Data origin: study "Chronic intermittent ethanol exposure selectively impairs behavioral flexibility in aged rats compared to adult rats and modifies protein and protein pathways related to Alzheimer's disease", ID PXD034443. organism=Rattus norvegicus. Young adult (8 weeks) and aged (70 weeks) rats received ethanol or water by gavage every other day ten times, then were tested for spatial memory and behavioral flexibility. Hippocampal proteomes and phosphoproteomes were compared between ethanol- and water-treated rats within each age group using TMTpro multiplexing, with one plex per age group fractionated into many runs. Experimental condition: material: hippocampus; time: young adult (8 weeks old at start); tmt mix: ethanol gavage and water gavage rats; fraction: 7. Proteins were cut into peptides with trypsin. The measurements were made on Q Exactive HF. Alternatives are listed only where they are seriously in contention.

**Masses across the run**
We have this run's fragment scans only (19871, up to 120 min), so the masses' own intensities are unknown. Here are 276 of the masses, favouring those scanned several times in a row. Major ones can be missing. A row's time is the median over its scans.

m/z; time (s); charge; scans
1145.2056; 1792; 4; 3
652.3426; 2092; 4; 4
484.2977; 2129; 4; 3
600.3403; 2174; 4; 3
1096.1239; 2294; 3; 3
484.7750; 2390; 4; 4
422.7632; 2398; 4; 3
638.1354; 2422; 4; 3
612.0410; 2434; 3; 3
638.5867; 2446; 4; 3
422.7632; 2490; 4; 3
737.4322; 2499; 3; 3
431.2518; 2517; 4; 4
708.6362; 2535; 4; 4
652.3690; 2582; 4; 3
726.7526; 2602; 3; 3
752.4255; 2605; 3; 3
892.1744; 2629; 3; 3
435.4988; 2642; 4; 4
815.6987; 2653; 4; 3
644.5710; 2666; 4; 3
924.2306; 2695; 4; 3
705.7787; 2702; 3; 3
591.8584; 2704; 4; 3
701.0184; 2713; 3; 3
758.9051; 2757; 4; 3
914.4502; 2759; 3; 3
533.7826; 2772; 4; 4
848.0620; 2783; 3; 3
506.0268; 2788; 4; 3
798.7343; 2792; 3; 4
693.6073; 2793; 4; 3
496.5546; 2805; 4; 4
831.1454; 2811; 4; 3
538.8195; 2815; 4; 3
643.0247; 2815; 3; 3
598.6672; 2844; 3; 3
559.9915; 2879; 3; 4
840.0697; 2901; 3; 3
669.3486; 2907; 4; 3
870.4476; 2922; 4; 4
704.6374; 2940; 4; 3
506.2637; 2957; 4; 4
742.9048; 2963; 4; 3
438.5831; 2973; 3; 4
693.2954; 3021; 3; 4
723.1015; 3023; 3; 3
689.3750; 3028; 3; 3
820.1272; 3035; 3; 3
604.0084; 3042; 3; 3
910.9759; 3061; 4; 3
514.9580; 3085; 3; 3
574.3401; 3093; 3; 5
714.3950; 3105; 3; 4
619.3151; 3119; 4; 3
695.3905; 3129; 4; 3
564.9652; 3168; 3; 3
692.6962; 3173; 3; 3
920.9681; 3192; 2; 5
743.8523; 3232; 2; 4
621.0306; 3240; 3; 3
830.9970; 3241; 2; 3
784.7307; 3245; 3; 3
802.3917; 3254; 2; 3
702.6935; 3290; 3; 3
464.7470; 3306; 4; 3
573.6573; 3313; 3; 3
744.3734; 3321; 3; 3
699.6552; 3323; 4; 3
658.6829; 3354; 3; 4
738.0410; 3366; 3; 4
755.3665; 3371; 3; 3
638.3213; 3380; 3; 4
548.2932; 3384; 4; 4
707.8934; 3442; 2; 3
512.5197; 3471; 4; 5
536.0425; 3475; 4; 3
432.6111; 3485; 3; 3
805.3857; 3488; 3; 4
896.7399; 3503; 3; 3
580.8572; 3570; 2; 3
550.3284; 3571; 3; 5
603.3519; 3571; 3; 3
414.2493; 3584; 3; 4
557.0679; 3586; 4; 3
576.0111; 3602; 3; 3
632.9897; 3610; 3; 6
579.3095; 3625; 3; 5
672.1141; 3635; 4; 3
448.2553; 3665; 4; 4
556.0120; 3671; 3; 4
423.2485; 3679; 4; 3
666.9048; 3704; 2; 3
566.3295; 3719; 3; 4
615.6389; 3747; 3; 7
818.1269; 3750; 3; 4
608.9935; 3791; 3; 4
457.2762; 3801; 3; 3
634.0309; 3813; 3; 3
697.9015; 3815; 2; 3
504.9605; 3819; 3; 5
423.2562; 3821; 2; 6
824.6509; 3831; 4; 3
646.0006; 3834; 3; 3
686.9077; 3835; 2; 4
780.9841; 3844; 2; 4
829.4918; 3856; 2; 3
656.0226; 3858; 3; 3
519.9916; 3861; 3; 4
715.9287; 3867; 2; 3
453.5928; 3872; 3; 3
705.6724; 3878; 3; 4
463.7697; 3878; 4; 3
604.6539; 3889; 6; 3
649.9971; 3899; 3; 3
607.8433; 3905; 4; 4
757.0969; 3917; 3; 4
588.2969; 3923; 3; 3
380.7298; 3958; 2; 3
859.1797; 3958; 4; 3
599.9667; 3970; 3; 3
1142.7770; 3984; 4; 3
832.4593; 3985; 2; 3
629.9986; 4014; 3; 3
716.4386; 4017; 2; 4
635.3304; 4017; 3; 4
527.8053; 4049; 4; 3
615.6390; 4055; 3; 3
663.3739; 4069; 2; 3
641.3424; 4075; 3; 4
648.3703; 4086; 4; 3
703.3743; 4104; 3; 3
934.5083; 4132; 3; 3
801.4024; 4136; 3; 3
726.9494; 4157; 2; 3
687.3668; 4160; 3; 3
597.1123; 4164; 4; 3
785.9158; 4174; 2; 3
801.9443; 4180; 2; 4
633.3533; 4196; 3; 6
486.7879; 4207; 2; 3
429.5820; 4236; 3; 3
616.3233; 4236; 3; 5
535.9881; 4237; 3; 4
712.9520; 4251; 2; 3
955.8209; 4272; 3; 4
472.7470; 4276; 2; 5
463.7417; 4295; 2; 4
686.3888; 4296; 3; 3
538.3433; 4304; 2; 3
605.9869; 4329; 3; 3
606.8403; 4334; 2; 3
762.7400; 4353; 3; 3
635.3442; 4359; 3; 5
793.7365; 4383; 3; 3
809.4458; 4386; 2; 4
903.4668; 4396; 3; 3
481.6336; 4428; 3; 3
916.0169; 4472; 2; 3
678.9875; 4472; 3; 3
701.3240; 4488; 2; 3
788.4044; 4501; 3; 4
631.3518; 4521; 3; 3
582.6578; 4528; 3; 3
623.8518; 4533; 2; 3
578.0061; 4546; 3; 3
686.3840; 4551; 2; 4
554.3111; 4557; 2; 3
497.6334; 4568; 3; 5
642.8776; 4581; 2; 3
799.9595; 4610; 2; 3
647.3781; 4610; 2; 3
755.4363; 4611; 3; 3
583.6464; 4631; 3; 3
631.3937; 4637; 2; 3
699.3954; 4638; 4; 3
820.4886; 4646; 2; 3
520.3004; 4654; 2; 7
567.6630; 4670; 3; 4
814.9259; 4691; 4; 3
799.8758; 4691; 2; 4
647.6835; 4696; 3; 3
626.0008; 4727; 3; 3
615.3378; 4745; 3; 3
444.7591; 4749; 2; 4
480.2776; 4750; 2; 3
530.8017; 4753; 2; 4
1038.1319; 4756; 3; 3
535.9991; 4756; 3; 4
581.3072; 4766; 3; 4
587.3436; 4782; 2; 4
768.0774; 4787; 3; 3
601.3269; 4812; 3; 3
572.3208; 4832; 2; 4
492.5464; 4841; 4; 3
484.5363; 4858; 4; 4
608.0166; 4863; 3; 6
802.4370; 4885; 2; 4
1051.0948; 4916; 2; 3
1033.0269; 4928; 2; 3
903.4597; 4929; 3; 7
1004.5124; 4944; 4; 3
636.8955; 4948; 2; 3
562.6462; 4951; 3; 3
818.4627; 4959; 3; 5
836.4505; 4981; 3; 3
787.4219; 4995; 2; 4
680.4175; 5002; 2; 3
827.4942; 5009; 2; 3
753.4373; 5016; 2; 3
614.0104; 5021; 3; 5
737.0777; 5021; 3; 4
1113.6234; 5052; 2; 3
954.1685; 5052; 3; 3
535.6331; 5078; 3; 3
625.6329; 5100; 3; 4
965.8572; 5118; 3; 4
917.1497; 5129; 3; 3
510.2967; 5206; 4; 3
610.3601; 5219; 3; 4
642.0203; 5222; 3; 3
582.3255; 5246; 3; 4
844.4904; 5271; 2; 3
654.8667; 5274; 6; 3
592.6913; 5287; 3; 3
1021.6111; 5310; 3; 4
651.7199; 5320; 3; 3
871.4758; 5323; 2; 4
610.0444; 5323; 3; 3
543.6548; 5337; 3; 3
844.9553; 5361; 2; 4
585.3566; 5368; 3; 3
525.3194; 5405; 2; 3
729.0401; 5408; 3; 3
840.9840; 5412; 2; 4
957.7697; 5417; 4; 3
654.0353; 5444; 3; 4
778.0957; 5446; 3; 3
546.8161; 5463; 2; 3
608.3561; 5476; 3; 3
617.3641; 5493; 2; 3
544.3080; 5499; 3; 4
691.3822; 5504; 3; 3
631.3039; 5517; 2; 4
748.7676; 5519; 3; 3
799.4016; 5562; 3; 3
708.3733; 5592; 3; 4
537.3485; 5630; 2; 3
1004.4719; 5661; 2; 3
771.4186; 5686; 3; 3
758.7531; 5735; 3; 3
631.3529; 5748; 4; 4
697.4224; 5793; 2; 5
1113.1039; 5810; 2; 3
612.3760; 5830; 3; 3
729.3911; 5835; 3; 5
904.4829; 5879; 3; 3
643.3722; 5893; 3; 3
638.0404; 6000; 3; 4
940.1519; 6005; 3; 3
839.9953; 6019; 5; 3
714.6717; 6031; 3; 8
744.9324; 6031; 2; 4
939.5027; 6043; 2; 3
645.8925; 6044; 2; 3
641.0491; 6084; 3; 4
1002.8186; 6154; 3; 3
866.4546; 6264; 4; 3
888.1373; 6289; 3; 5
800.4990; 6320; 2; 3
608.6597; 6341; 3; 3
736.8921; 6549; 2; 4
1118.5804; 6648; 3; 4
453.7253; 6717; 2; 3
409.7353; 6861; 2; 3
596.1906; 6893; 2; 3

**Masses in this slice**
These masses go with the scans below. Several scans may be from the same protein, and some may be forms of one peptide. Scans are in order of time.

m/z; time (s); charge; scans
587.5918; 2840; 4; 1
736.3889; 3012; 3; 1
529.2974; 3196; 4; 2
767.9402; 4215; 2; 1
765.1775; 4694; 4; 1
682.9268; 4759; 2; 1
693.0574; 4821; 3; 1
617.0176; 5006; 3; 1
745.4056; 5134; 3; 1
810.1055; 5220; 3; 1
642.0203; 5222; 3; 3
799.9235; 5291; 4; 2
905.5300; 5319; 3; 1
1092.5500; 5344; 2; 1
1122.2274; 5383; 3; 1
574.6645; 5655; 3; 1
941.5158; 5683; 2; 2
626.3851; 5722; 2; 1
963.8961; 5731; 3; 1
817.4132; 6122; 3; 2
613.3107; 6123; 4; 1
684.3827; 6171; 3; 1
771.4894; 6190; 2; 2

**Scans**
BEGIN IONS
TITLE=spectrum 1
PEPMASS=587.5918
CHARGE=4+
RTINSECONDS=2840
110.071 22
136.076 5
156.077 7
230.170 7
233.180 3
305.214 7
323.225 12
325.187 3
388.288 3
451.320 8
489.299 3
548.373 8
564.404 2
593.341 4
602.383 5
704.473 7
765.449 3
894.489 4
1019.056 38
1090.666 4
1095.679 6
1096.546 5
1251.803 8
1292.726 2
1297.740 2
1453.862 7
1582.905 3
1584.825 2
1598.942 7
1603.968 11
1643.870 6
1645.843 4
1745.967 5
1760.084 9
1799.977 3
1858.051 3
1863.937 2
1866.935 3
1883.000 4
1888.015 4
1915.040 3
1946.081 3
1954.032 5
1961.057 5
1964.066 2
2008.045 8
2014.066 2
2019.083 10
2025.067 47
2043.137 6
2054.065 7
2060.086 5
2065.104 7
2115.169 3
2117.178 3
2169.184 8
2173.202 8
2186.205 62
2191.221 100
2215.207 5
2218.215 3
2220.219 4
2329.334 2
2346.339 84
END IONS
ID: (+304.21)-PSLYESDK(+304.21)DRPK(+304.21) (0.90)
Protein: Alsin (Als2, P0C5Y8)
Assigned peaks: immonium Y = 136.076; whole tag = 305.214; y1 = 451.320; b2 = 489.299; y2 = 548.373; b3 = 602.383; y3 = 704.473; b4 = 765.449; b5 = 894.489; b7 = 1096.546; y5 = 1251.803; y7 = 1453.862; y8 = 1582.905; b9 = 1643.870; y9 = 1745.967; b10 = 1799.977; y11 = 1946.081

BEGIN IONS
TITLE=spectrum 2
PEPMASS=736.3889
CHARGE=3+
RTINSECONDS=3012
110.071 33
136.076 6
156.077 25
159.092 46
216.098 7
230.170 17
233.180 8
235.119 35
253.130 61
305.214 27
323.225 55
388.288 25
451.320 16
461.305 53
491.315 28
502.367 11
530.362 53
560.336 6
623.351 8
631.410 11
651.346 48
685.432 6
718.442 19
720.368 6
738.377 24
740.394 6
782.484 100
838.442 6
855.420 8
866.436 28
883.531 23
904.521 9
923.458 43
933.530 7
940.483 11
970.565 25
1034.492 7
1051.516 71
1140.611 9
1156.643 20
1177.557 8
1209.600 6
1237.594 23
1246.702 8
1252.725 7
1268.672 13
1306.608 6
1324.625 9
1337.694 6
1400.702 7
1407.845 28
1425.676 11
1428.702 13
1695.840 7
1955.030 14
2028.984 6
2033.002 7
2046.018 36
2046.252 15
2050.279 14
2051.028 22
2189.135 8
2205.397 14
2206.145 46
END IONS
ID: (+304.21)-SVC(+57.02)SQGQWSTPK(+304.21)PH (0.99)
Protein: Gamma-aminobutyric acid type B receptor subunit 1 (Gabbr1, Q9Z0U4)
Assigned peaks: immonium H = 110.071; y1 = 156.077; immonium W = 159.092; internal-SQ = 216.098; y2-H2O = 235.119; y2 = 253.130; whole tag = 305.214; b2 = 491.315; internal-PK(+304.21)-CO = 502.367; internal-PK(+304.21) = 530.362; a3 = 623.351; internal-TPK(+304.21) = 631.410; b3 = 651.346; y3 = 685.432; internal-STPK(+304.21) = 718.442; b4-H2O = 720.368; b4 = 738.377; y4 = 782.484; a5 = 838.442; b5 = 866.436; y5 = 883.531; b6 = 923.458; y6 = 970.565; b7-NH3 = 1034.492; b7 = 1051.516; y7 = 1156.643; a8 = 1209.600; b8 = 1237.594; b9-H2O = 1306.608; b9 = 1324.625; b10 = 1425.676; b12 = 1955.030

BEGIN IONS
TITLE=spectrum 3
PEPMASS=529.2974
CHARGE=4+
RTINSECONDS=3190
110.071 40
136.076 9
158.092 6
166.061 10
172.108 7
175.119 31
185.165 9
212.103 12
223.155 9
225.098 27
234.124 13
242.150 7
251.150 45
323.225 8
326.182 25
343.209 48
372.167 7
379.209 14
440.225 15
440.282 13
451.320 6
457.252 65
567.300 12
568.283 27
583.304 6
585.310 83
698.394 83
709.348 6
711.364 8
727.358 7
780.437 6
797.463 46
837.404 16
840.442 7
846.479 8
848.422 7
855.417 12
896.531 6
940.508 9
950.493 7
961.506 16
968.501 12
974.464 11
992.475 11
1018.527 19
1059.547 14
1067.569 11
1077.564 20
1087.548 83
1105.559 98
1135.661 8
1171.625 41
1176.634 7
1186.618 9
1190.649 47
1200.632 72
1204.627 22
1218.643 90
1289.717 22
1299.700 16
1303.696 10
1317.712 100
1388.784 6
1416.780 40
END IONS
ID: (+304.21)-LHQYDGSIVVIQNPAR (0.99)
Protein: Cell adhesion molecule 4 (Cadm4, Q1WIM1)
Assigned peaks: immonium H = 110.071; immonium Y = 136.076; y1-NH3 = 158.092; y3^2 = 172.108; y1 = 175.119; internal-NP = 212.103; internal-IQ = 242.150; y3-NH3 = 326.182; y3 = 343.209; y4-NH3 = 440.225; y4 = 457.252; y5-NH3 = 568.283; y5 = 585.310; y6 = 698.394; y7-NH3 = 780.437; y7 = 797.463; b4 = 846.479; y8 = 896.531; b5 = 961.506; b6 = 1018.527; a7 = 1077.564; b7-H2O = 1087.548; b7 = 1105.559; y11-H2O = 1135.661; a8 = 1190.649; b8-H2O = 1200.632; b8 = 1218.643; a9 = 1289.717; b9-H2O = 1299.700; b9 = 1317.712; a10 = 1388.784; b10 = 1416.780

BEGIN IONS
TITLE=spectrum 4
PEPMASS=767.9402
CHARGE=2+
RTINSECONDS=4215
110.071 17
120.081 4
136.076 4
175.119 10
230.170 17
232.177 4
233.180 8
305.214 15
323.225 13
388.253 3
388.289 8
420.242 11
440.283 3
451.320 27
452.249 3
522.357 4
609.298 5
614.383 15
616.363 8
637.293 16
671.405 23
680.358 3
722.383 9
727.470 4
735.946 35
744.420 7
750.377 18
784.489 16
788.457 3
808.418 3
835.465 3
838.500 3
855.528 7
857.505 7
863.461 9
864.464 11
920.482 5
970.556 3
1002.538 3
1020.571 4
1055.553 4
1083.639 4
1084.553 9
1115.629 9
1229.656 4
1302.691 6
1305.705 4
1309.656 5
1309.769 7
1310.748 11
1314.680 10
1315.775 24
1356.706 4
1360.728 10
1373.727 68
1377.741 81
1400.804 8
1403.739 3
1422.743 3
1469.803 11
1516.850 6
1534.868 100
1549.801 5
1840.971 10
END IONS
ID: (+304.21)-M(+15.99)LDQLYK(+304.21) (0.90)
Protein: Plexin-B1 (Plxnb1, D3ZDX5)
Assigned peaks: immonium Y = 136.076; whole tag = 305.214; y1 = 451.320; b1 = 452.249; y2 = 614.383; b3-CH4SO = 616.363; b3 = 680.358; y3 = 727.470; precursor-CH4SO^2 = 735.946; b4-CH4SO = 744.420; b4 = 808.418; y4-NH3 = 838.500; y4 = 855.528; b5-CH4SO = 857.505; y5 = 970.556; b6-CH4SO = 1020.571; y6 = 1083.639; b6 = 1084.553

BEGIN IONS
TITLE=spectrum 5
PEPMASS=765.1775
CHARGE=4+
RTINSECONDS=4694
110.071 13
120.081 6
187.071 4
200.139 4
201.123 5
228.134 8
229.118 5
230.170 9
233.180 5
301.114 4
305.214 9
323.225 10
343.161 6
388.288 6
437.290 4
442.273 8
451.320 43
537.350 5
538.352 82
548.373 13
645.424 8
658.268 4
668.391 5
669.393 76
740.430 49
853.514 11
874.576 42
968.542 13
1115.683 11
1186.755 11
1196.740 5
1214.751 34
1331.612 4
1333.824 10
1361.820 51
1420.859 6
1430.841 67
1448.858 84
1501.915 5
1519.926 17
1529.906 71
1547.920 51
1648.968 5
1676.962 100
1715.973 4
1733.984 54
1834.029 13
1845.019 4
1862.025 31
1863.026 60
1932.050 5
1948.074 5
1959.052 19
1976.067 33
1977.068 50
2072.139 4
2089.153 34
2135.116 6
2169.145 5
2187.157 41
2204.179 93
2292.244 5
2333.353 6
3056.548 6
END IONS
ID: (+304.21)-HK(+304.21)PGSVFSVEGENLDLAMSK(+304.21) (0.99)
Protein: Plexin-B1 (Plxnb1, D3ZDX5)
Assigned peaks: immonium H = 110.071; immonium F = 120.081; internal-EG = 187.071; internal-NL-CO = 200.139; internal-VE-CO = 201.123; internal-NL = 228.134; internal-VE = 229.118; internal-GEN = 301.114; whole tag = 305.214; internal-NLD = 343.161; b1 = 442.273; y1 = 451.320; y2 = 538.352; y3 = 669.393; y4 = 740.430; y5 = 853.514; b2 = 874.576; y6 = 968.542; b5 = 1115.683; a6 = 1186.755; b6-H2O = 1196.740; b6 = 1214.751; a7 = 1333.824; b7 = 1361.820; a8 = 1420.859; b8-H2O = 1430.841; b8 = 1448.858; a9 = 1519.926; b9-H2O = 1529.906; b9 = 1547.920; a10 = 1648.968; b10 = 1676.962; b11-H2O = 1715.973; b11 = 1733.984; b12-H2O = 1845.019; b12 = 1863.026; b13-H2O = 1959.052; b13 = 1977.068; b14-H2O = 2072.139; b15-H2O = 2187.157

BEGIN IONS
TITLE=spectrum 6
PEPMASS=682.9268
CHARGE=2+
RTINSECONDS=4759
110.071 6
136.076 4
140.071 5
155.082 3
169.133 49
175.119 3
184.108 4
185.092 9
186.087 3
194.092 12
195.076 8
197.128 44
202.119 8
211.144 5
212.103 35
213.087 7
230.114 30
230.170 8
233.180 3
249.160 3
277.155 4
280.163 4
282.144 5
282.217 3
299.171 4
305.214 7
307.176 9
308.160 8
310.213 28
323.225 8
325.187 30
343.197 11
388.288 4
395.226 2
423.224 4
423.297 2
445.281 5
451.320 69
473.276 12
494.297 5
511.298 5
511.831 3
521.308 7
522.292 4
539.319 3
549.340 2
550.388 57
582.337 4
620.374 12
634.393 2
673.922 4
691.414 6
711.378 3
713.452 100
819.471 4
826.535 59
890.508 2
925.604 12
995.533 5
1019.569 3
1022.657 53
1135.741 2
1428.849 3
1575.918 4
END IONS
ID: QTLPVIYVK(+304.21) (0.99)
Protein: Glycogen synthase kinase-3 beta (Gsk3b, P18266)
Assigned peaks: immonium Y = 136.076; internal-PV-CO = 169.133; internal-PV = 197.128; a2 = 202.119; internal-LP = 211.144; b2-H2O = 212.103; b2-NH3 = 213.087; b2 = 230.114; internal-IY-CO = 249.160; internal-IY = 277.155; whole tag = 305.214; internal-LPV = 310.213; b3-H2O = 325.187; b3 = 343.197; b4-NH3 = 423.224; internal-LPVI = 423.297; y1 = 451.320; internal-PVIY = 473.276; y6^2 = 511.831; b5-H2O = 521.308; b5-NH3 = 522.292; b5 = 539.319; y2 = 550.388; b6-H2O = 634.393; precursor-H2O^2 = 673.922; y3 = 713.452; y4 = 826.535; y5 = 925.604; y6 = 1022.657; y7 = 1135.741

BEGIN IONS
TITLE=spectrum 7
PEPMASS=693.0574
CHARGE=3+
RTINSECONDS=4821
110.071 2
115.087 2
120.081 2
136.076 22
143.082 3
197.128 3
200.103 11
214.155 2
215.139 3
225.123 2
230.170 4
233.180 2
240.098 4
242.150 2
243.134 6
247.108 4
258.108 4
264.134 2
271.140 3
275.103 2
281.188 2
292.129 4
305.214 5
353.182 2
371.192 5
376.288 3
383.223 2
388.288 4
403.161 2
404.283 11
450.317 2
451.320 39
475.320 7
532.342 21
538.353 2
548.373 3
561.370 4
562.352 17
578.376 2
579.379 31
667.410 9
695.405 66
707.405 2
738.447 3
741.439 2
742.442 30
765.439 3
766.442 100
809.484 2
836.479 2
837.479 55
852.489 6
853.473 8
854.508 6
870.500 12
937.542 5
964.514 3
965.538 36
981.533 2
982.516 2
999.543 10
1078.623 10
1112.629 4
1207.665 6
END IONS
ID: (+304.21)-VAGYAAQLEQYQK(+304.21) (0.99)
Protein: Alpha-soluble NSF attachment protein (Napa, P54921)
Assigned peaks: internal-AA-CO = 115.087; immonium Y = 136.076; internal-AA = 143.082; internal-AQ = 200.103; internal-QL-CO = 214.155; internal-LE-CO = 215.139; internal-LE-H2O = 225.123; internal-EQ-H2O = 240.098; internal-QL = 242.150; internal-LE = 243.134; internal-EQ = 258.108; internal-QY-CO = 264.134; internal-AAQ = 271.140; internal-QY = 292.129; whole tag = 305.214; internal-QLE-H2O = 353.182; internal-QLE = 371.192; a1 = 376.288; b1 = 404.283; y1 = 451.320; b2 = 475.320; b3 = 532.342; y2-H2O = 561.370; y2-NH3 = 562.352; y2 = 579.379; a4 = 667.410; b4 = 695.405; a5 = 738.447; y3 = 742.442; b5 = 766.442; a6 = 809.484; b6 = 837.479; y4-H2O = 852.489; y4-NH3 = 853.473; y4 = 870.500; a7 = 937.542; b7 = 965.538; y5-H2O = 981.533; y5-NH3 = 982.516; y5 = 999.543; b8 = 1078.623; y6 = 1112.629; b9 = 1207.665

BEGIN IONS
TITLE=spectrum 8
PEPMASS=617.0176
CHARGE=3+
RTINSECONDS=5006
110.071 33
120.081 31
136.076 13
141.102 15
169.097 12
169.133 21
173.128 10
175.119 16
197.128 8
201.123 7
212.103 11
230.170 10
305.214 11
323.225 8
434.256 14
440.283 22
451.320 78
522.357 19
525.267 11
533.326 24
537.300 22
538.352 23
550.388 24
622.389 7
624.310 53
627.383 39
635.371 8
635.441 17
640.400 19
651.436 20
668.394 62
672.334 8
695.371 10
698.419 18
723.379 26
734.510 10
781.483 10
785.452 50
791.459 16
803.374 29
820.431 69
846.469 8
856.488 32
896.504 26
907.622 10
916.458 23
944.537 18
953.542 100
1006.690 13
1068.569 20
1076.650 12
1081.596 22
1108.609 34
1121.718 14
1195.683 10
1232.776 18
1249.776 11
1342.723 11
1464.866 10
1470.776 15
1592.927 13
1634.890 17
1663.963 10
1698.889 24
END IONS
ID: (+304.21)-YSLIDPASAPELLR (0.99)
Protein: CAP-Gly domain-containing linker protein 2 (Clip2, O55156)
Assigned peaks: immonium Y = 136.076; y1 = 175.119; whole tag = 305.214; a1 = 440.283; b2-H2O = 537.300; y5 = 627.383; a3 = 640.400; b3 = 668.394; y6 = 698.419; b4 = 781.483; y7 = 785.452; y8 = 856.488; b5 = 896.504; y9 = 953.542; y10 = 1068.569

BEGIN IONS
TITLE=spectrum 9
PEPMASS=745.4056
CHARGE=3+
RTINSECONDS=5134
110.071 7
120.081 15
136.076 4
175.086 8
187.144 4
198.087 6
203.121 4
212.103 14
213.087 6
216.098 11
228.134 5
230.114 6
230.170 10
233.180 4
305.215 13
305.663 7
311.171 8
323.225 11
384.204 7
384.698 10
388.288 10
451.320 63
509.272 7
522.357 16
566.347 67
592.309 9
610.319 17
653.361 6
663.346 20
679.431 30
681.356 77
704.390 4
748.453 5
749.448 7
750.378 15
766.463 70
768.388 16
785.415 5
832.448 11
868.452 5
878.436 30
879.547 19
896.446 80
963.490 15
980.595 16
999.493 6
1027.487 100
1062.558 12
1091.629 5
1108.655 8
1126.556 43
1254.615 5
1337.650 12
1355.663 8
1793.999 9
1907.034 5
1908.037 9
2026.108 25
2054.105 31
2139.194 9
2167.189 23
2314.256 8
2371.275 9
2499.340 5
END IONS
ID: (+304.21)-GM(+15.99)TASQMVQTLSLDK(+304.21) (0.99)
Protein: Serpin B6 (Serpinb6a, A0ABK0LM84)
Assigned peaks: internal-SQ-H2O = 198.087; internal-QT-H2O = 212.103; internal-SQ = 216.098; internal-VQ = 228.134; internal-QT = 230.114; whole tag = 305.215; y1 = 451.320; b2 = 509.272; y2 = 566.347; b3-H2O = 592.309; b3 = 610.319; a4 = 653.361; b4-H2O = 663.346; y3 = 679.431; b4 = 681.356; b5-CH4SO = 704.390; y4-H2O = 748.453; b5-H2O = 750.378; y4 = 766.463; b5 = 768.388; b6-CH4SO = 832.448; a6 = 868.452; b6-H2O = 878.436; y5 = 879.547; b6 = 896.446; b7-CH4SO = 963.490; y6 = 980.595; a7 = 999.493; b7 = 1027.487; b8-CH4SO = 1062.558; y7-NH3 = 1091.629; y7 = 1108.655; b8 = 1126.556; b9 = 1254.615; b10-H2O = 1337.650; b10 = 1355.663

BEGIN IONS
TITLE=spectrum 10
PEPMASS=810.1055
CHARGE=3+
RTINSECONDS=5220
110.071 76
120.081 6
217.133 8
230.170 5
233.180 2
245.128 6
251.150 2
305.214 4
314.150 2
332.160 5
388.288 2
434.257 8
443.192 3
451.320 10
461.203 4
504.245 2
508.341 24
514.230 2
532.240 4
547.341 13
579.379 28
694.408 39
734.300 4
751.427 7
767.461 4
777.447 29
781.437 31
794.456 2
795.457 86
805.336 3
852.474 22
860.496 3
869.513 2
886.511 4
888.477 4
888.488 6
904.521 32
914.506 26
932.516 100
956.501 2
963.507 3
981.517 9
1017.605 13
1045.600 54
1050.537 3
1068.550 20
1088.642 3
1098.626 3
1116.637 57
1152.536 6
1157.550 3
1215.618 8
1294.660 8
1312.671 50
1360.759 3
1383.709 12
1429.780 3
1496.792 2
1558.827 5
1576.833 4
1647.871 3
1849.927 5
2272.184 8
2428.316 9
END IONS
ID: (+304.21)-EIFTHLAPFSEASDAGK(+304.21) (0.99)
Protein: DENN domain containing 10 (Dennd10, A0ABK0LUV8)
Assigned peaks: immonium H = 110.071; immonium F = 120.081; internal-PF-CO = 217.133; internal-PF = 245.128; internal-HL = 251.150; whole tag = 305.214; internal-PFS-H2O = 314.150; internal-PFS = 332.160; b1 = 434.257; y1 = 451.320; internal-PFSE = 461.203; y2 = 508.341; internal-PFSEA = 532.240; b2 = 547.341; y3 = 579.379; b3 = 694.408; a4 = 767.461; b4-H2O = 777.447; y5 = 781.437; b4 = 795.457; y6 = 852.474; a5 = 904.521; b5-H2O = 914.506; b5 = 932.516; y7-H2O = 963.507; y7 = 981.517; a6 = 1017.605; b6 = 1045.600; y8-H2O = 1050.537; y8 = 1068.550; a7 = 1088.642; b7-H2O = 1098.626; b7 = 1116.637; y9 = 1215.618; y10-H2O = 1294.660; y10 = 1312.671; b9 = 1360.759; y11 = 1383.709; b10-H2O = 1429.780; y12 = 1496.792; b11-H2O = 1558.827; b11 = 1576.833; b12 = 1647.871; b14 = 1849.927

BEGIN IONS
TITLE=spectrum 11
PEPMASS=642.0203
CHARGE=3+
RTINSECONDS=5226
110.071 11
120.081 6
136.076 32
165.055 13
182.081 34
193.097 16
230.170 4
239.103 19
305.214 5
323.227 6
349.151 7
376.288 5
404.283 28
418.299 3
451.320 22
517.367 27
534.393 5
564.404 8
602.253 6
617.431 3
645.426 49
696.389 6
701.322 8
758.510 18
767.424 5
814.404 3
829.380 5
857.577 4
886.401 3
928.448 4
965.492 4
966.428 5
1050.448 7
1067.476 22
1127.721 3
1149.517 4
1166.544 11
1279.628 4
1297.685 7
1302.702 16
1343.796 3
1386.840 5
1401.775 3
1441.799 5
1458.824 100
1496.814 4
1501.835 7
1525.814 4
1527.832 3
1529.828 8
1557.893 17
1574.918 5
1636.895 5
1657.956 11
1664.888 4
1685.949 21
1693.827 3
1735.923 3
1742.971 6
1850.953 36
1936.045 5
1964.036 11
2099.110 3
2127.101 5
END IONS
ID: (+304.21)-GIAVIVTGQGEQYER (0.90)
Protein: Spastin (Spast, B2RYN7)
Assigned peaks: immonium Y = 136.076; whole tag = 305.214; a4 = 617.431; b4 = 645.426; b5 = 758.510; b6 = 857.577; y8 = 966.428; y9-NH3 = 1050.448; y9 = 1067.476; y10-NH3 = 1149.517; y10 = 1166.544; y11 = 1279.628

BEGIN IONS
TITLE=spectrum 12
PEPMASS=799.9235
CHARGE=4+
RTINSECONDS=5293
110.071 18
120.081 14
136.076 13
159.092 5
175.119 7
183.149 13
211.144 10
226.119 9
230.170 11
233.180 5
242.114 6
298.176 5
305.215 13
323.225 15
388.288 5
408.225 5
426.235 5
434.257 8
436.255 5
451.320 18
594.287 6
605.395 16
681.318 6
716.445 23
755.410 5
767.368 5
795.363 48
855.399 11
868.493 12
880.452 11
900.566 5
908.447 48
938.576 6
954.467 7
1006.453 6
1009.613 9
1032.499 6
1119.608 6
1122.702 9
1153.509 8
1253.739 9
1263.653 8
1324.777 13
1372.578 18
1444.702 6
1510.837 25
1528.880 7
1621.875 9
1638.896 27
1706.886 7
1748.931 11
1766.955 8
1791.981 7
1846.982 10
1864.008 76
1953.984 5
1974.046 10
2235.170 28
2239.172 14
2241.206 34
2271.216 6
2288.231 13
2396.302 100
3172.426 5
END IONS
ID: (+304.21)-EC(+57.02)SNIPLSQPQQGEAMLASFK(+304.21)PR (0.99)
Protein: Gigaxonin (Gan, A6IZH1)
Assigned peaks: immonium F = 120.081; y1 = 175.119; internal-IP-CO = 183.149; internal-IP = 211.144; internal-QP = 226.119; internal-PLS = 298.176; whole tag = 305.215; internal-PLSQ = 426.235; b1 = 434.257; b2 = 594.287; b3 = 681.318; a4 = 767.368; b4 = 795.363; a5 = 880.452; b5 = 908.447; y5 = 938.576; y6 = 1009.613; y7 = 1122.702; y8 = 1253.739; y9 = 1324.777; y11 = 1510.837; y12-NH3 = 1621.875; y12 = 1638.896; y13-H2O = 1748.931; y13 = 1766.955; y14-NH3 = 1846.982; y14 = 1864.008; y15-H2O = 1974.046; y18-H2O = 2271.216

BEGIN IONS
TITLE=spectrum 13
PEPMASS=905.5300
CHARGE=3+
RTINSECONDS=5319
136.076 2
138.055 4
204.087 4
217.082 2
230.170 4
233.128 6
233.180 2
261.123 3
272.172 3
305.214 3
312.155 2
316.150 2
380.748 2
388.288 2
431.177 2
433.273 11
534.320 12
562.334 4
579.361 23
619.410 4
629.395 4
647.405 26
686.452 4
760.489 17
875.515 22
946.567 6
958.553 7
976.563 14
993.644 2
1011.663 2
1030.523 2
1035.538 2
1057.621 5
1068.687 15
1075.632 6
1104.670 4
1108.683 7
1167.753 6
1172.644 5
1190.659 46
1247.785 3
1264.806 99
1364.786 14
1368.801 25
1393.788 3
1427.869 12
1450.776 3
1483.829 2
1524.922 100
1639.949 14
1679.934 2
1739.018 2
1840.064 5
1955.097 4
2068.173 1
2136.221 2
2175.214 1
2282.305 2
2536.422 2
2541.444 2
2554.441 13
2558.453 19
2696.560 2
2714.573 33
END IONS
ID: (+304.21)-QTIIDTVDPYPVGK(+304.21)PPLPR (0.99)
Protein: Rap guanine nucleotide exchange factor 2 (Rapgef2, A0ABK0LJJ5)
Assigned peaks: immonium Y = 136.076; internal-DT = 217.082; internal-PY-CO = 233.128; internal-PY = 261.123; y2 = 272.172; whole tag = 305.214; internal-VDP = 312.155; internal-DTV = 316.150; internal-DTVD = 431.177; b1 = 433.273; b2 = 534.320; y5-NH3 = 562.334; y5 = 579.361; a3 = 619.410; b3-H2O = 629.395; b3 = 647.405; internal-PVGK(+304.21) = 686.452; b4 = 760.489; b5 = 875.515; internal-PYPVGK(+304.21) = 946.567; b6-H2O = 958.553; b6 = 976.563; y6 = 1011.663; b7-H2O = 1057.621; y7 = 1068.687; b7 = 1075.632; y8 = 1167.753; b8-H2O = 1172.644; b8 = 1190.659; y9-NH3 = 1247.785; y9 = 1264.806; y10 = 1427.869; b10 = 1450.776; y11 = 1524.922; y12 = 1639.949; y13 = 1739.018; y14 = 1840.064; y15 = 1955.097; y16 = 2068.173; b14 = 2136.221; y18 = 2282.305; precursor = 2714.573

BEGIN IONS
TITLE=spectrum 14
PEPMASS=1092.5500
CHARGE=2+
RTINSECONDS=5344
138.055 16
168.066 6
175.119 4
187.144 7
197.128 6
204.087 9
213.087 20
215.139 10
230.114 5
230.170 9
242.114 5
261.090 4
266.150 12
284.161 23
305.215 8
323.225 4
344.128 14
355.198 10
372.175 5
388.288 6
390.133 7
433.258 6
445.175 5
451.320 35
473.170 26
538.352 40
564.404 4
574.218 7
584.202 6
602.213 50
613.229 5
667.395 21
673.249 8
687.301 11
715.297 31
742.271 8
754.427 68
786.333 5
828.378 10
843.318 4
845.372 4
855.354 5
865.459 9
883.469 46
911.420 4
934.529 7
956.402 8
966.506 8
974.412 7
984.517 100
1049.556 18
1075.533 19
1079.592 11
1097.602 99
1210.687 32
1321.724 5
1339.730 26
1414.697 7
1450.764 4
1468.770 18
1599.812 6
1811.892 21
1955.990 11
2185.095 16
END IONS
ID: ITSAPDMEEILTESESK(+304.21) (0.99)
Protein: Translin-associated protein X (Tsnax, Q9JHB5)
Assigned peaks: a2 = 187.144; b2-H2O = 197.128; internal-PD = 213.087; b2 = 215.139; internal-ME = 261.090; b3-H2O = 284.161; whole tag = 305.215; internal-PDM = 344.128; b4-H2O = 355.198; internal-EEI = 372.175; internal-MEE = 390.133; y1 = 451.320; internal-PDME = 473.170; y2 = 538.352; internal-PDMEE = 602.213; y3 = 667.395; internal-PDMEEI = 715.297; y4 = 754.427; b8 = 845.372; y5-H2O = 865.459; y5 = 883.469; b9-H2O = 956.402; y6-H2O = 966.506; b9 = 974.412; y6 = 984.517; y7-H2O = 1079.592; y7 = 1097.602; y8 = 1210.687; y9-H2O = 1321.724; y9 = 1339.730; y10-H2O = 1450.764; y10 = 1468.770; y11 = 1599.812; y13 = 1811.892

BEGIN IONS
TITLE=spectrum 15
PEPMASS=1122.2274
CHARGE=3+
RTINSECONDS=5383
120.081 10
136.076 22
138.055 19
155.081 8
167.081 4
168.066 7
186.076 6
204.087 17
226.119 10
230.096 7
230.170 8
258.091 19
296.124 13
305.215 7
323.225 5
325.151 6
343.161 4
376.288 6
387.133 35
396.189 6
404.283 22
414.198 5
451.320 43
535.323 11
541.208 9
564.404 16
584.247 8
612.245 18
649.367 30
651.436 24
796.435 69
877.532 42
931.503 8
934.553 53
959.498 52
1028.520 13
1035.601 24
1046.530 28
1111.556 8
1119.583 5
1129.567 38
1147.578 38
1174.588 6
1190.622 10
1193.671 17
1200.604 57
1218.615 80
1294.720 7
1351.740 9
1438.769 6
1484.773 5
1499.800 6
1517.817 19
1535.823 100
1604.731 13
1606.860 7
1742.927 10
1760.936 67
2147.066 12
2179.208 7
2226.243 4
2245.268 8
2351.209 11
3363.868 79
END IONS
ID: (+304.21)-VMNFYSTAPC(+57.02)EPGAPSGTASTGPESLK(+304.21) (0.99)
Protein: Alsin (Als2, P0C5Y8)
Assigned peaks: immonium F = 120.081; immonium Y = 136.076; internal-PG = 155.081; internal-PGA = 226.119; internal-PC(+57.02)-CO = 230.096; internal-PC(+57.02) = 258.091; whole tag = 305.215; internal-PSGT = 343.161; a1 = 376.288; internal-PC(+57.02)E = 387.133; b1 = 404.283; internal-PSGTA = 414.198; y1 = 451.320; b2 = 535.323; internal-PC(+57.02)EPG = 541.208; y2 = 564.404; internal-PC(+57.02)EPGA = 612.245; b3 = 649.367; y3 = 651.436; b4 = 796.435; y5 = 877.532; a5 = 931.503; y6 = 934.553; b5 = 959.498; b6-H2O = 1028.520; y7 = 1035.601; b6 = 1046.530; a7 = 1119.583; b7-H2O = 1129.567; b7 = 1147.578; a8 = 1190.622; y9 = 1193.671; b8-H2O = 1200.604; b8 = 1218.615; y10 = 1294.720; y11 = 1351.740; y12 = 1438.769; y13-H2O = 1517.817; y13 = 1535.823; b11 = 1604.731; y14 = 1606.860; y16-H2O = 1742.927; y16 = 1760.936; y19 = 2147.066

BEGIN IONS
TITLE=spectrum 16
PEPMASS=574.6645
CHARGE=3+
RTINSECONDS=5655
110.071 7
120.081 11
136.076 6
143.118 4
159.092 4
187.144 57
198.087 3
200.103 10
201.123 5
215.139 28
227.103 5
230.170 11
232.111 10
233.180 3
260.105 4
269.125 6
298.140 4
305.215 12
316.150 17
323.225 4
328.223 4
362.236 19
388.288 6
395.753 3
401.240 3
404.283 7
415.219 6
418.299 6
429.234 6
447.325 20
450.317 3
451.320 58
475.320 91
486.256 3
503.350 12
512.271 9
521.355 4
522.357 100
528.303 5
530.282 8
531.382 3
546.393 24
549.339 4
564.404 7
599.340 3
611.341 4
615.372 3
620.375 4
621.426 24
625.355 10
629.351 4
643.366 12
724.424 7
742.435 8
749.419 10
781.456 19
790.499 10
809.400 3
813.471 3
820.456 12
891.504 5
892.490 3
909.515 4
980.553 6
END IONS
ID: TLLSDLVAQC(+57.02)VAK(+304.21) (0.99)
Protein: Plexin-B1 (Plxnb1, D3ZDX5)
Assigned peaks: a2 = 187.144; internal-AQ = 200.103; internal-LS = 201.123; b2 = 215.139; internal-C(+57.02)V-CO = 232.111; internal-C(+57.02)V = 260.105; internal-LSD-H2O = 298.140; whole tag = 305.215; internal-LSD = 316.150; b3 = 328.223; internal-SDLV = 415.219; internal-LLSD = 429.234; y1 = 451.320; b5-H2O = 512.271; y2 = 522.357; b5 = 530.282; a6 = 615.372; y3 = 621.426; b6-H2O = 625.355; b6 = 643.366; b7-H2O = 724.424; b7 = 742.435; y4 = 781.456; b8 = 813.471; y5-NH3 = 892.490; y5 = 909.515; y6 = 980.553

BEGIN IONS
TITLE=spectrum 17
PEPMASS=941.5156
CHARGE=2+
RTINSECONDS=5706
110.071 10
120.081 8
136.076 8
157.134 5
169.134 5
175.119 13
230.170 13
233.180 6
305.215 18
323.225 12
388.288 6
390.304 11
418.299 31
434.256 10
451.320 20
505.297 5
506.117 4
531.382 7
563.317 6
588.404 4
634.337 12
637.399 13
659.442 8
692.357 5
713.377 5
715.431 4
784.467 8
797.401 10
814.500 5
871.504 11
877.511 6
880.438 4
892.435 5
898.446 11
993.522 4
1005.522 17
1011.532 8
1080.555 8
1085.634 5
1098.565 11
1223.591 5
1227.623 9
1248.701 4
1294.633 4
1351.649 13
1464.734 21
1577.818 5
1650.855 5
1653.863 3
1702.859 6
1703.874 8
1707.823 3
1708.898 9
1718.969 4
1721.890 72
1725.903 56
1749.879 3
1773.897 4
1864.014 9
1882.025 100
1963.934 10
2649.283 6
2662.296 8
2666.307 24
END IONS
ID: (+304.21)-EAEYTLSFWK(+304.21) (0.99)
Protein: Alsin (Als2, P0C5Y8)
Assigned peaks: immonium F = 120.081; immonium Y = 136.076; whole tag = 305.215; b1 = 434.256; y1 = 451.320; b2 = 505.297; b3 = 634.337; y2 = 637.399; y3 = 784.467; b4 = 797.401; y4 = 871.504; b5-H2O = 880.438; b5 = 898.446; b6-H2O = 993.522; b6 = 1011.532; b7-H2O = 1080.555; y6 = 1085.634; b7 = 1098.565; b8-H2O = 1227.623; y7 = 1248.701; precursor = 1882.025

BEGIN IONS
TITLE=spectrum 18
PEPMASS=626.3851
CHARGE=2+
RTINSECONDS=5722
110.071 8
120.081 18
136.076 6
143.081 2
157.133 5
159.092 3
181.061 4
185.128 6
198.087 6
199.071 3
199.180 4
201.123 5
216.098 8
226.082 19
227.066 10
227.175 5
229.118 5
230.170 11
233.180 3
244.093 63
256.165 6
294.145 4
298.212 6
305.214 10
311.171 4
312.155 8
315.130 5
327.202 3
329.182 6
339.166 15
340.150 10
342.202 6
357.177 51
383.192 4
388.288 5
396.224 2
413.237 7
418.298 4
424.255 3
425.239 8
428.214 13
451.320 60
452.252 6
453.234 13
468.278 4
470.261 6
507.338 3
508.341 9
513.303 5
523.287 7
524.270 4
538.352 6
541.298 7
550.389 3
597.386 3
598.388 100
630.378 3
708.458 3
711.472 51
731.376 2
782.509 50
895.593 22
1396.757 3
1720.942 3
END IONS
ID: QDILAIFK(+304.21) (0.99)
Protein: ADP-ribosylation factor GTPase-activating protein 3 (Arfgap3, Q4KLN7)
Assigned peaks: immonium F = 120.081; internal-LA-CO = 157.133; internal-LA = 185.128; internal-IL-CO = 199.180; internal-DI-CO = 201.123; a2 = 216.098; b2-H2O = 226.082; b2-NH3 = 227.066; internal-IL = 227.175; internal-DI = 229.118; b2 = 244.093; internal-ILA = 298.212; whole tag = 305.214; a3 = 329.182; b3-H2O = 339.166; b3-NH3 = 340.150; internal-DIL = 342.202; b3 = 357.177; internal-DILA = 413.237; y1 = 451.320; b4-H2O = 452.252; b4-NH3 = 453.234; b4 = 470.261; a5 = 513.303; b5-H2O = 523.287; b5-NH3 = 524.270; b5 = 541.298; y2 = 598.388; y3 = 711.472; y4 = 782.509; y5 = 895.593

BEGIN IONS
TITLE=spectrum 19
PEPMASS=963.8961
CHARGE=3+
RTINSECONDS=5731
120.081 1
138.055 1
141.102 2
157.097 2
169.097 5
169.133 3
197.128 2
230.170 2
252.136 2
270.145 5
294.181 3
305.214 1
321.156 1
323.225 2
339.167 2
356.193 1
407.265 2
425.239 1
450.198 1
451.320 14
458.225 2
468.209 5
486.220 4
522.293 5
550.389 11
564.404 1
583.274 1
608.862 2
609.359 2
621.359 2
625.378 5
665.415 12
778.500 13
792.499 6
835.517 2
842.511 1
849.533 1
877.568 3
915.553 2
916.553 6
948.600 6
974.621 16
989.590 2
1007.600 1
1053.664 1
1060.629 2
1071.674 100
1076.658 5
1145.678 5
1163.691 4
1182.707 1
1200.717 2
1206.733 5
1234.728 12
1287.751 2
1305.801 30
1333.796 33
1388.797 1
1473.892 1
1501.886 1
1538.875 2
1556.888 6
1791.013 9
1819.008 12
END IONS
ID: GVAGALRPLLQSAVPATSEPPVLDVK(+304.21) (0.99)
Protein: Cytochrome b-c1 complex subunit Rieske, mitochondrial (Uqcrfs1, P20788)
Assigned peaks: internal-PA-CO = 141.102; b2 = 157.097; internal-PA = 169.097; internal-VP-CO = 169.133; internal-VP = 197.128; internal-PAT-H2O = 252.136; internal-PAT = 270.145; internal-PPV = 294.181; whole tag = 305.214; b5 = 356.193; internal-PPVL = 407.265; internal-PVLD = 425.239; y1 = 451.320; internal-PATSE = 486.220; internal-PPVLD = 522.293; y2 = 550.389; internal-PATSEP = 583.274; b13-H2O^2 = 608.862; b13-NH3^2 = 609.359; internal-PPVLDV = 621.359; b7 = 625.378; y3 = 665.415; y4 = 778.500; b9 = 835.517; y5 = 877.568; b10 = 948.600; y6 = 974.621; y7-H2O = 1053.664; y7 = 1071.674; b11 = 1076.658; b12-H2O = 1145.678; b12 = 1163.691; y8-H2O = 1182.707; y8 = 1200.717; a13 = 1206.733; b13 = 1234.728; y9 = 1287.751; a14 = 1305.801; b14 = 1333.796; y10 = 1388.797; a16 = 1473.892; b16 = 1501.886; y12-H2O = 1538.875; y12 = 1556.888; a19 = 1791.013; b19 = 1819.008

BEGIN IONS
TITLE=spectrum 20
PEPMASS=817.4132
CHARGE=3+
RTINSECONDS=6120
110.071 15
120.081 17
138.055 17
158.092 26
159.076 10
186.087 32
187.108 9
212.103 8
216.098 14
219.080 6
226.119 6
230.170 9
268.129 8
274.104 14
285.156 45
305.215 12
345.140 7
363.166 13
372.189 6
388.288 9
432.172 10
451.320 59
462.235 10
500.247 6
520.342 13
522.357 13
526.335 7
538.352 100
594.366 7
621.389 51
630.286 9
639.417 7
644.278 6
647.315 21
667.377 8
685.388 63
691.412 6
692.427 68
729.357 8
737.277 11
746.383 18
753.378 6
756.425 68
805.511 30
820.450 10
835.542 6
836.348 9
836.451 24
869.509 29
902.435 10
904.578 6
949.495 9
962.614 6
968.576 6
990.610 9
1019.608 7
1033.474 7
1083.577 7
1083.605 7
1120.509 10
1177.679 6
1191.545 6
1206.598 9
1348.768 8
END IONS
ID: NAVSQFVSSMSASADVLAM(+15.99)SK(+304.21) (0.99)
Protein: Cytochrome b-c1 complex subunit Rieske, mitochondrial (Uqcrfs1, P20788)
Assigned peaks: immonium F = 120.081; a2 = 158.092; internal-SA = 159.076; b2 = 186.087; internal-VS = 187.108; internal-SQ = 216.098; internal-SM = 219.080; b3-NH3 = 268.129; internal-SAD = 274.104; b3 = 285.156; whole tag = 305.215; internal-ASAD = 345.140; internal-SQF = 363.166; b4 = 372.189; y1 = 451.320; internal-VSQF = 462.235; b5 = 500.247; y2-H2O = 520.342; y2 = 538.352; y3-CH4SO = 621.389; b6-NH3 = 630.286; b6 = 647.315; y3-H2O = 667.377; y3 = 685.388; y4-CH4SO = 692.427; b7-NH3 = 729.357; b7 = 746.383; y4 = 756.425; y5-CH4SO = 805.511; y5 = 869.509; b9-H2O = 902.435; y6-CH4SO = 904.578; y6 = 968.576; y7-CH4SO = 1019.608; b10-H2O = 1033.474; y7 = 1083.605; b11-H2O = 1120.509; y9-CH4SO = 1177.679; b12-H2O = 1191.545

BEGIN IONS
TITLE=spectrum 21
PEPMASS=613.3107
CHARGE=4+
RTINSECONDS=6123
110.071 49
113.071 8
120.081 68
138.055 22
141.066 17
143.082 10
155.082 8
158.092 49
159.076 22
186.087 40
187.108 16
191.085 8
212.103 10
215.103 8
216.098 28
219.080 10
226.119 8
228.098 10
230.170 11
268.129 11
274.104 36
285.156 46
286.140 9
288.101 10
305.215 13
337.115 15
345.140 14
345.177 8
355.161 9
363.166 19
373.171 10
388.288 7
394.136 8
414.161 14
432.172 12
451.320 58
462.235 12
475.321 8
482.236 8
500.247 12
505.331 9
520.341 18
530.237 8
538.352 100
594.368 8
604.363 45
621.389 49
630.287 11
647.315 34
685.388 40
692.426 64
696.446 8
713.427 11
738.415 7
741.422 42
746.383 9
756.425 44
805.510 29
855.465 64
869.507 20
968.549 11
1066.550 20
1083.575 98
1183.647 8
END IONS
The same neutral mass as scan 20, at another charge and at about the same time. Recurring here: scan 20's b5, b6, b7, y1, y2, y3, y4 and y5.
ID: NAVSQFVSSMSASADVLAM(+15.99)SK(+304.21) (0.99)
Protein: Cytochrome b-c1 complex subunit Rieske, mitochondrial (Uqcrfs1, P20788)
Assigned peaks: immonium F = 120.081; a2 = 158.092; b2 = 186.087; b3-NH3 = 268.129; internal-SAD = 274.104; b3 = 285.156; internal-ADV = 286.140; whole tag = 305.215; internal-ASAD = 345.140; b4-NH3 = 355.161; internal-SQF = 363.166; internal-SADV = 373.171; y1 = 451.320; internal-VSQF = 462.235; b5-H2O = 482.236; b5 = 500.247; y2-H2O = 520.341; y2 = 538.352; y3-CH4SO = 621.389; b6-NH3 = 630.287; b6 = 647.315; y3 = 685.388; y4-CH4SO = 692.426; y4-H2O = 738.415; b7 = 746.383; y4 = 756.425; y5-CH4SO = 805.510; y5 = 869.507

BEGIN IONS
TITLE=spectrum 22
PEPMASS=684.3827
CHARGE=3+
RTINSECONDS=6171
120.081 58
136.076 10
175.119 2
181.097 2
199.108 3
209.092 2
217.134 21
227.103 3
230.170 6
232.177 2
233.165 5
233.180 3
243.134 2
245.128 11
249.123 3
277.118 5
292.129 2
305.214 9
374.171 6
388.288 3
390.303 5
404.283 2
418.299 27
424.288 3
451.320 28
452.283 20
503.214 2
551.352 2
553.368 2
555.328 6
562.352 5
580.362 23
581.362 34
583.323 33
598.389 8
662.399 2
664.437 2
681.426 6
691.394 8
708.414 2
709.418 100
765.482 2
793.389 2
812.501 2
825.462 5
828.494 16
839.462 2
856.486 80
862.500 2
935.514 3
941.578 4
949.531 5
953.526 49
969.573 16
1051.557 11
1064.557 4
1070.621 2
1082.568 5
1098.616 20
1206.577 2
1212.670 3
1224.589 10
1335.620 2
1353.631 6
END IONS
ID: (+304.21)-LYQFIEPFEEK(+304.21) (0.99)
Protein: CCR4-NOT transcription complex subunit 10 (Cnot10, Q5XIA4)
Assigned peaks: immonium F = 120.081; immonium Y = 136.076; internal-EP-CO = 199.108; internal-EP-H2O = 209.092; internal-PF-CO = 217.134; internal-EP = 227.103; internal-IE = 243.134; internal-PF = 245.128; internal-FE-CO = 249.123; internal-FE = 277.118; internal-YQ = 292.129; whole tag = 305.214; internal-EPF = 374.171; a1 = 390.303; b1 = 418.299; y1 = 451.320; internal-EPFE = 503.214; a2 = 553.368; y2-H2O = 562.352; y2 = 580.362; b2 = 581.362; a3 = 681.426; y3-H2O = 691.394; b3 = 709.418; a4 = 828.494; b4-NH3 = 839.462; b4 = 856.486; y5-H2O = 935.514; a5 = 941.578; y5 = 953.526; b5 = 969.573; y6-H2O = 1064.557; a6 = 1070.621; y6 = 1082.568; b6 = 1098.616

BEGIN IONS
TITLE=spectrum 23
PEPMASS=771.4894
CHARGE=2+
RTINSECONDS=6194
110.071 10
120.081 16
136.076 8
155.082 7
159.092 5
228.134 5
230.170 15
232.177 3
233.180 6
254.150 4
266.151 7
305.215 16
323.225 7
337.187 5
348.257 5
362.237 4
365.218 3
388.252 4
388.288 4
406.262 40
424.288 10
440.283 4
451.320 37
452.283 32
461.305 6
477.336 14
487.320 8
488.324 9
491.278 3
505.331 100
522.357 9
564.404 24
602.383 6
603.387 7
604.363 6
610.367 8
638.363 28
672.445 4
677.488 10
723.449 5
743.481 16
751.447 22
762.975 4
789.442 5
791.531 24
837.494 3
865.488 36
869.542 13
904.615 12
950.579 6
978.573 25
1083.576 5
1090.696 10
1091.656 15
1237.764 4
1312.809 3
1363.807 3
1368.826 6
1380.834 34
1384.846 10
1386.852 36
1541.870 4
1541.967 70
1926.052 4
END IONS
ID: (+304.21)-FWINIIK(+304.21) (0.99)
Protein: Plexin-B1 (Plxnb1, D3ZDX5)
Assigned peaks: immonium F = 120.081; immonium W = 159.092; whole tag = 305.215; a1 = 424.288; y1 = 451.320; b1 = 452.283; y2 = 564.404; a2 = 610.367; b2 = 638.363; y3 = 677.488; a3 = 723.449; b3 = 751.447; precursor-NH3^2 = 762.975; y4 = 791.531; a4 = 837.494; b4 = 865.488; y5 = 904.615; a5 = 950.579; b5 = 978.573; y6 = 1090.696; b6 = 1091.656; precursor = 1541.967

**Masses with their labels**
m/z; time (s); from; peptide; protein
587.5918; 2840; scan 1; (+304.21)-PSLYESDK(+304.21)DRPK(+304.21); Als2
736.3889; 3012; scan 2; (+304.21)-SVC(+57.02)SQGQWSTPK(+304.21)PH; Gabbr1
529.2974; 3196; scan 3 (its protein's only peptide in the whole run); (+304.21)-LHQYDGSIVVIQNPAR; Cadm4 (rests on one peptide)
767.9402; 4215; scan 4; (+304.21)-M(+15.99)LDQLYK(+304.21); Plxnb1
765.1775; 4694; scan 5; (+304.21)-HK(+304.21)PGSVFSVEGENLDLAMSK(+304.21); Plxnb1
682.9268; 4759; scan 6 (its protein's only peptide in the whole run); QTLPVIYVK(+304.21); Gsk3b (rests on one peptide)
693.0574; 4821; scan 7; (+304.21)-VAGYAAQLEQYQK(+304.21); Napa
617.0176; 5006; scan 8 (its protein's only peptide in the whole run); (+304.21)-YSLIDPASAPELLR; Clip2 (rests on one peptide)
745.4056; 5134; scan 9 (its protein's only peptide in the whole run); (+304.21)-GM(+15.99)TASQMVQTLSLDK(+304.21); Serpinb6a (rests on one peptide)
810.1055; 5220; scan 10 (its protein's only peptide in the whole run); (+304.21)-EIFTHLAPFSEASDAGK(+304.21); Dennd10 (rests on one peptide)
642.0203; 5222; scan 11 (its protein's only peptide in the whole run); (+304.21)-GIAVIVTGQGEQYER; Spast (rests on one peptide)
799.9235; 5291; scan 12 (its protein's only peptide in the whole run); (+304.21)-EC(+57.02)SNIPLSQPQQGEAMLASFK(+304.21)PR; Gan (rests on one peptide)
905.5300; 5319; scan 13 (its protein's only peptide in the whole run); (+304.21)-QTIIDTVDPYPVGK(+304.21)PPLPR; Rapgef2 (rests on one peptide)
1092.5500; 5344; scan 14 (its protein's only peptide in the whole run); ITSAPDMEEILTESESK(+304.21); Tsnax (rests on one peptide)
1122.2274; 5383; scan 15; (+304.21)-VMNFYSTAPC(+57.02)EPGAPSGTASTGPESLK(+304.21); Als2
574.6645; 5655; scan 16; TLLSDLVAQC(+57.02)VAK(+304.21); Plxnb1
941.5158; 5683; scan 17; (+304.21)-EAEYTLSFWK(+304.21); Als2
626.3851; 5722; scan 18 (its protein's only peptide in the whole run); QDILAIFK(+304.21); Arfgap3 (rests on one peptide)
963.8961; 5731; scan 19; GVAGALRPLLQSAVPATSEPPVLDVK(+304.21); Uqcrfs1
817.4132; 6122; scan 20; NAVSQFVSSMSASADVLAM(+15.99)SK(+304.21); Uqcrfs1
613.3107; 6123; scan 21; NAVSQFVSSMSASADVLAM(+15.99)SK(+304.21); Uqcrfs1
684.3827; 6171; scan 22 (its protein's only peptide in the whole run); (+304.21)-LYQFIEPFEEK(+304.21); Cnot10 (rests on one peptide)
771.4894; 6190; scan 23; (+304.21)-FWINIIK(+304.21); Plxnb1

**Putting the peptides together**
- Scans 1, 15 and 17: 3 peptides of Alsin (Als2, P0C5Y8). These scans cover residues 415-441, 882-891 and 1260-1271 of its 1651 residues.
- Scans 4, 5, 16 and 23: 4 peptides of Plexin-B1 (Plxnb1, D3ZDX5). These scans cover residues 1380-1399, 1644-1656, 1770-1776 and 1971-1977 of its 2121 residues.
- Scans 19, 20 and 21: 2 peptides of Cytochrome b-c1 complex subunit Rieske, mitochondrial (Uqcrfs1, P20788). These scans cover residues 21-46 and 131-151 of its 274 residues.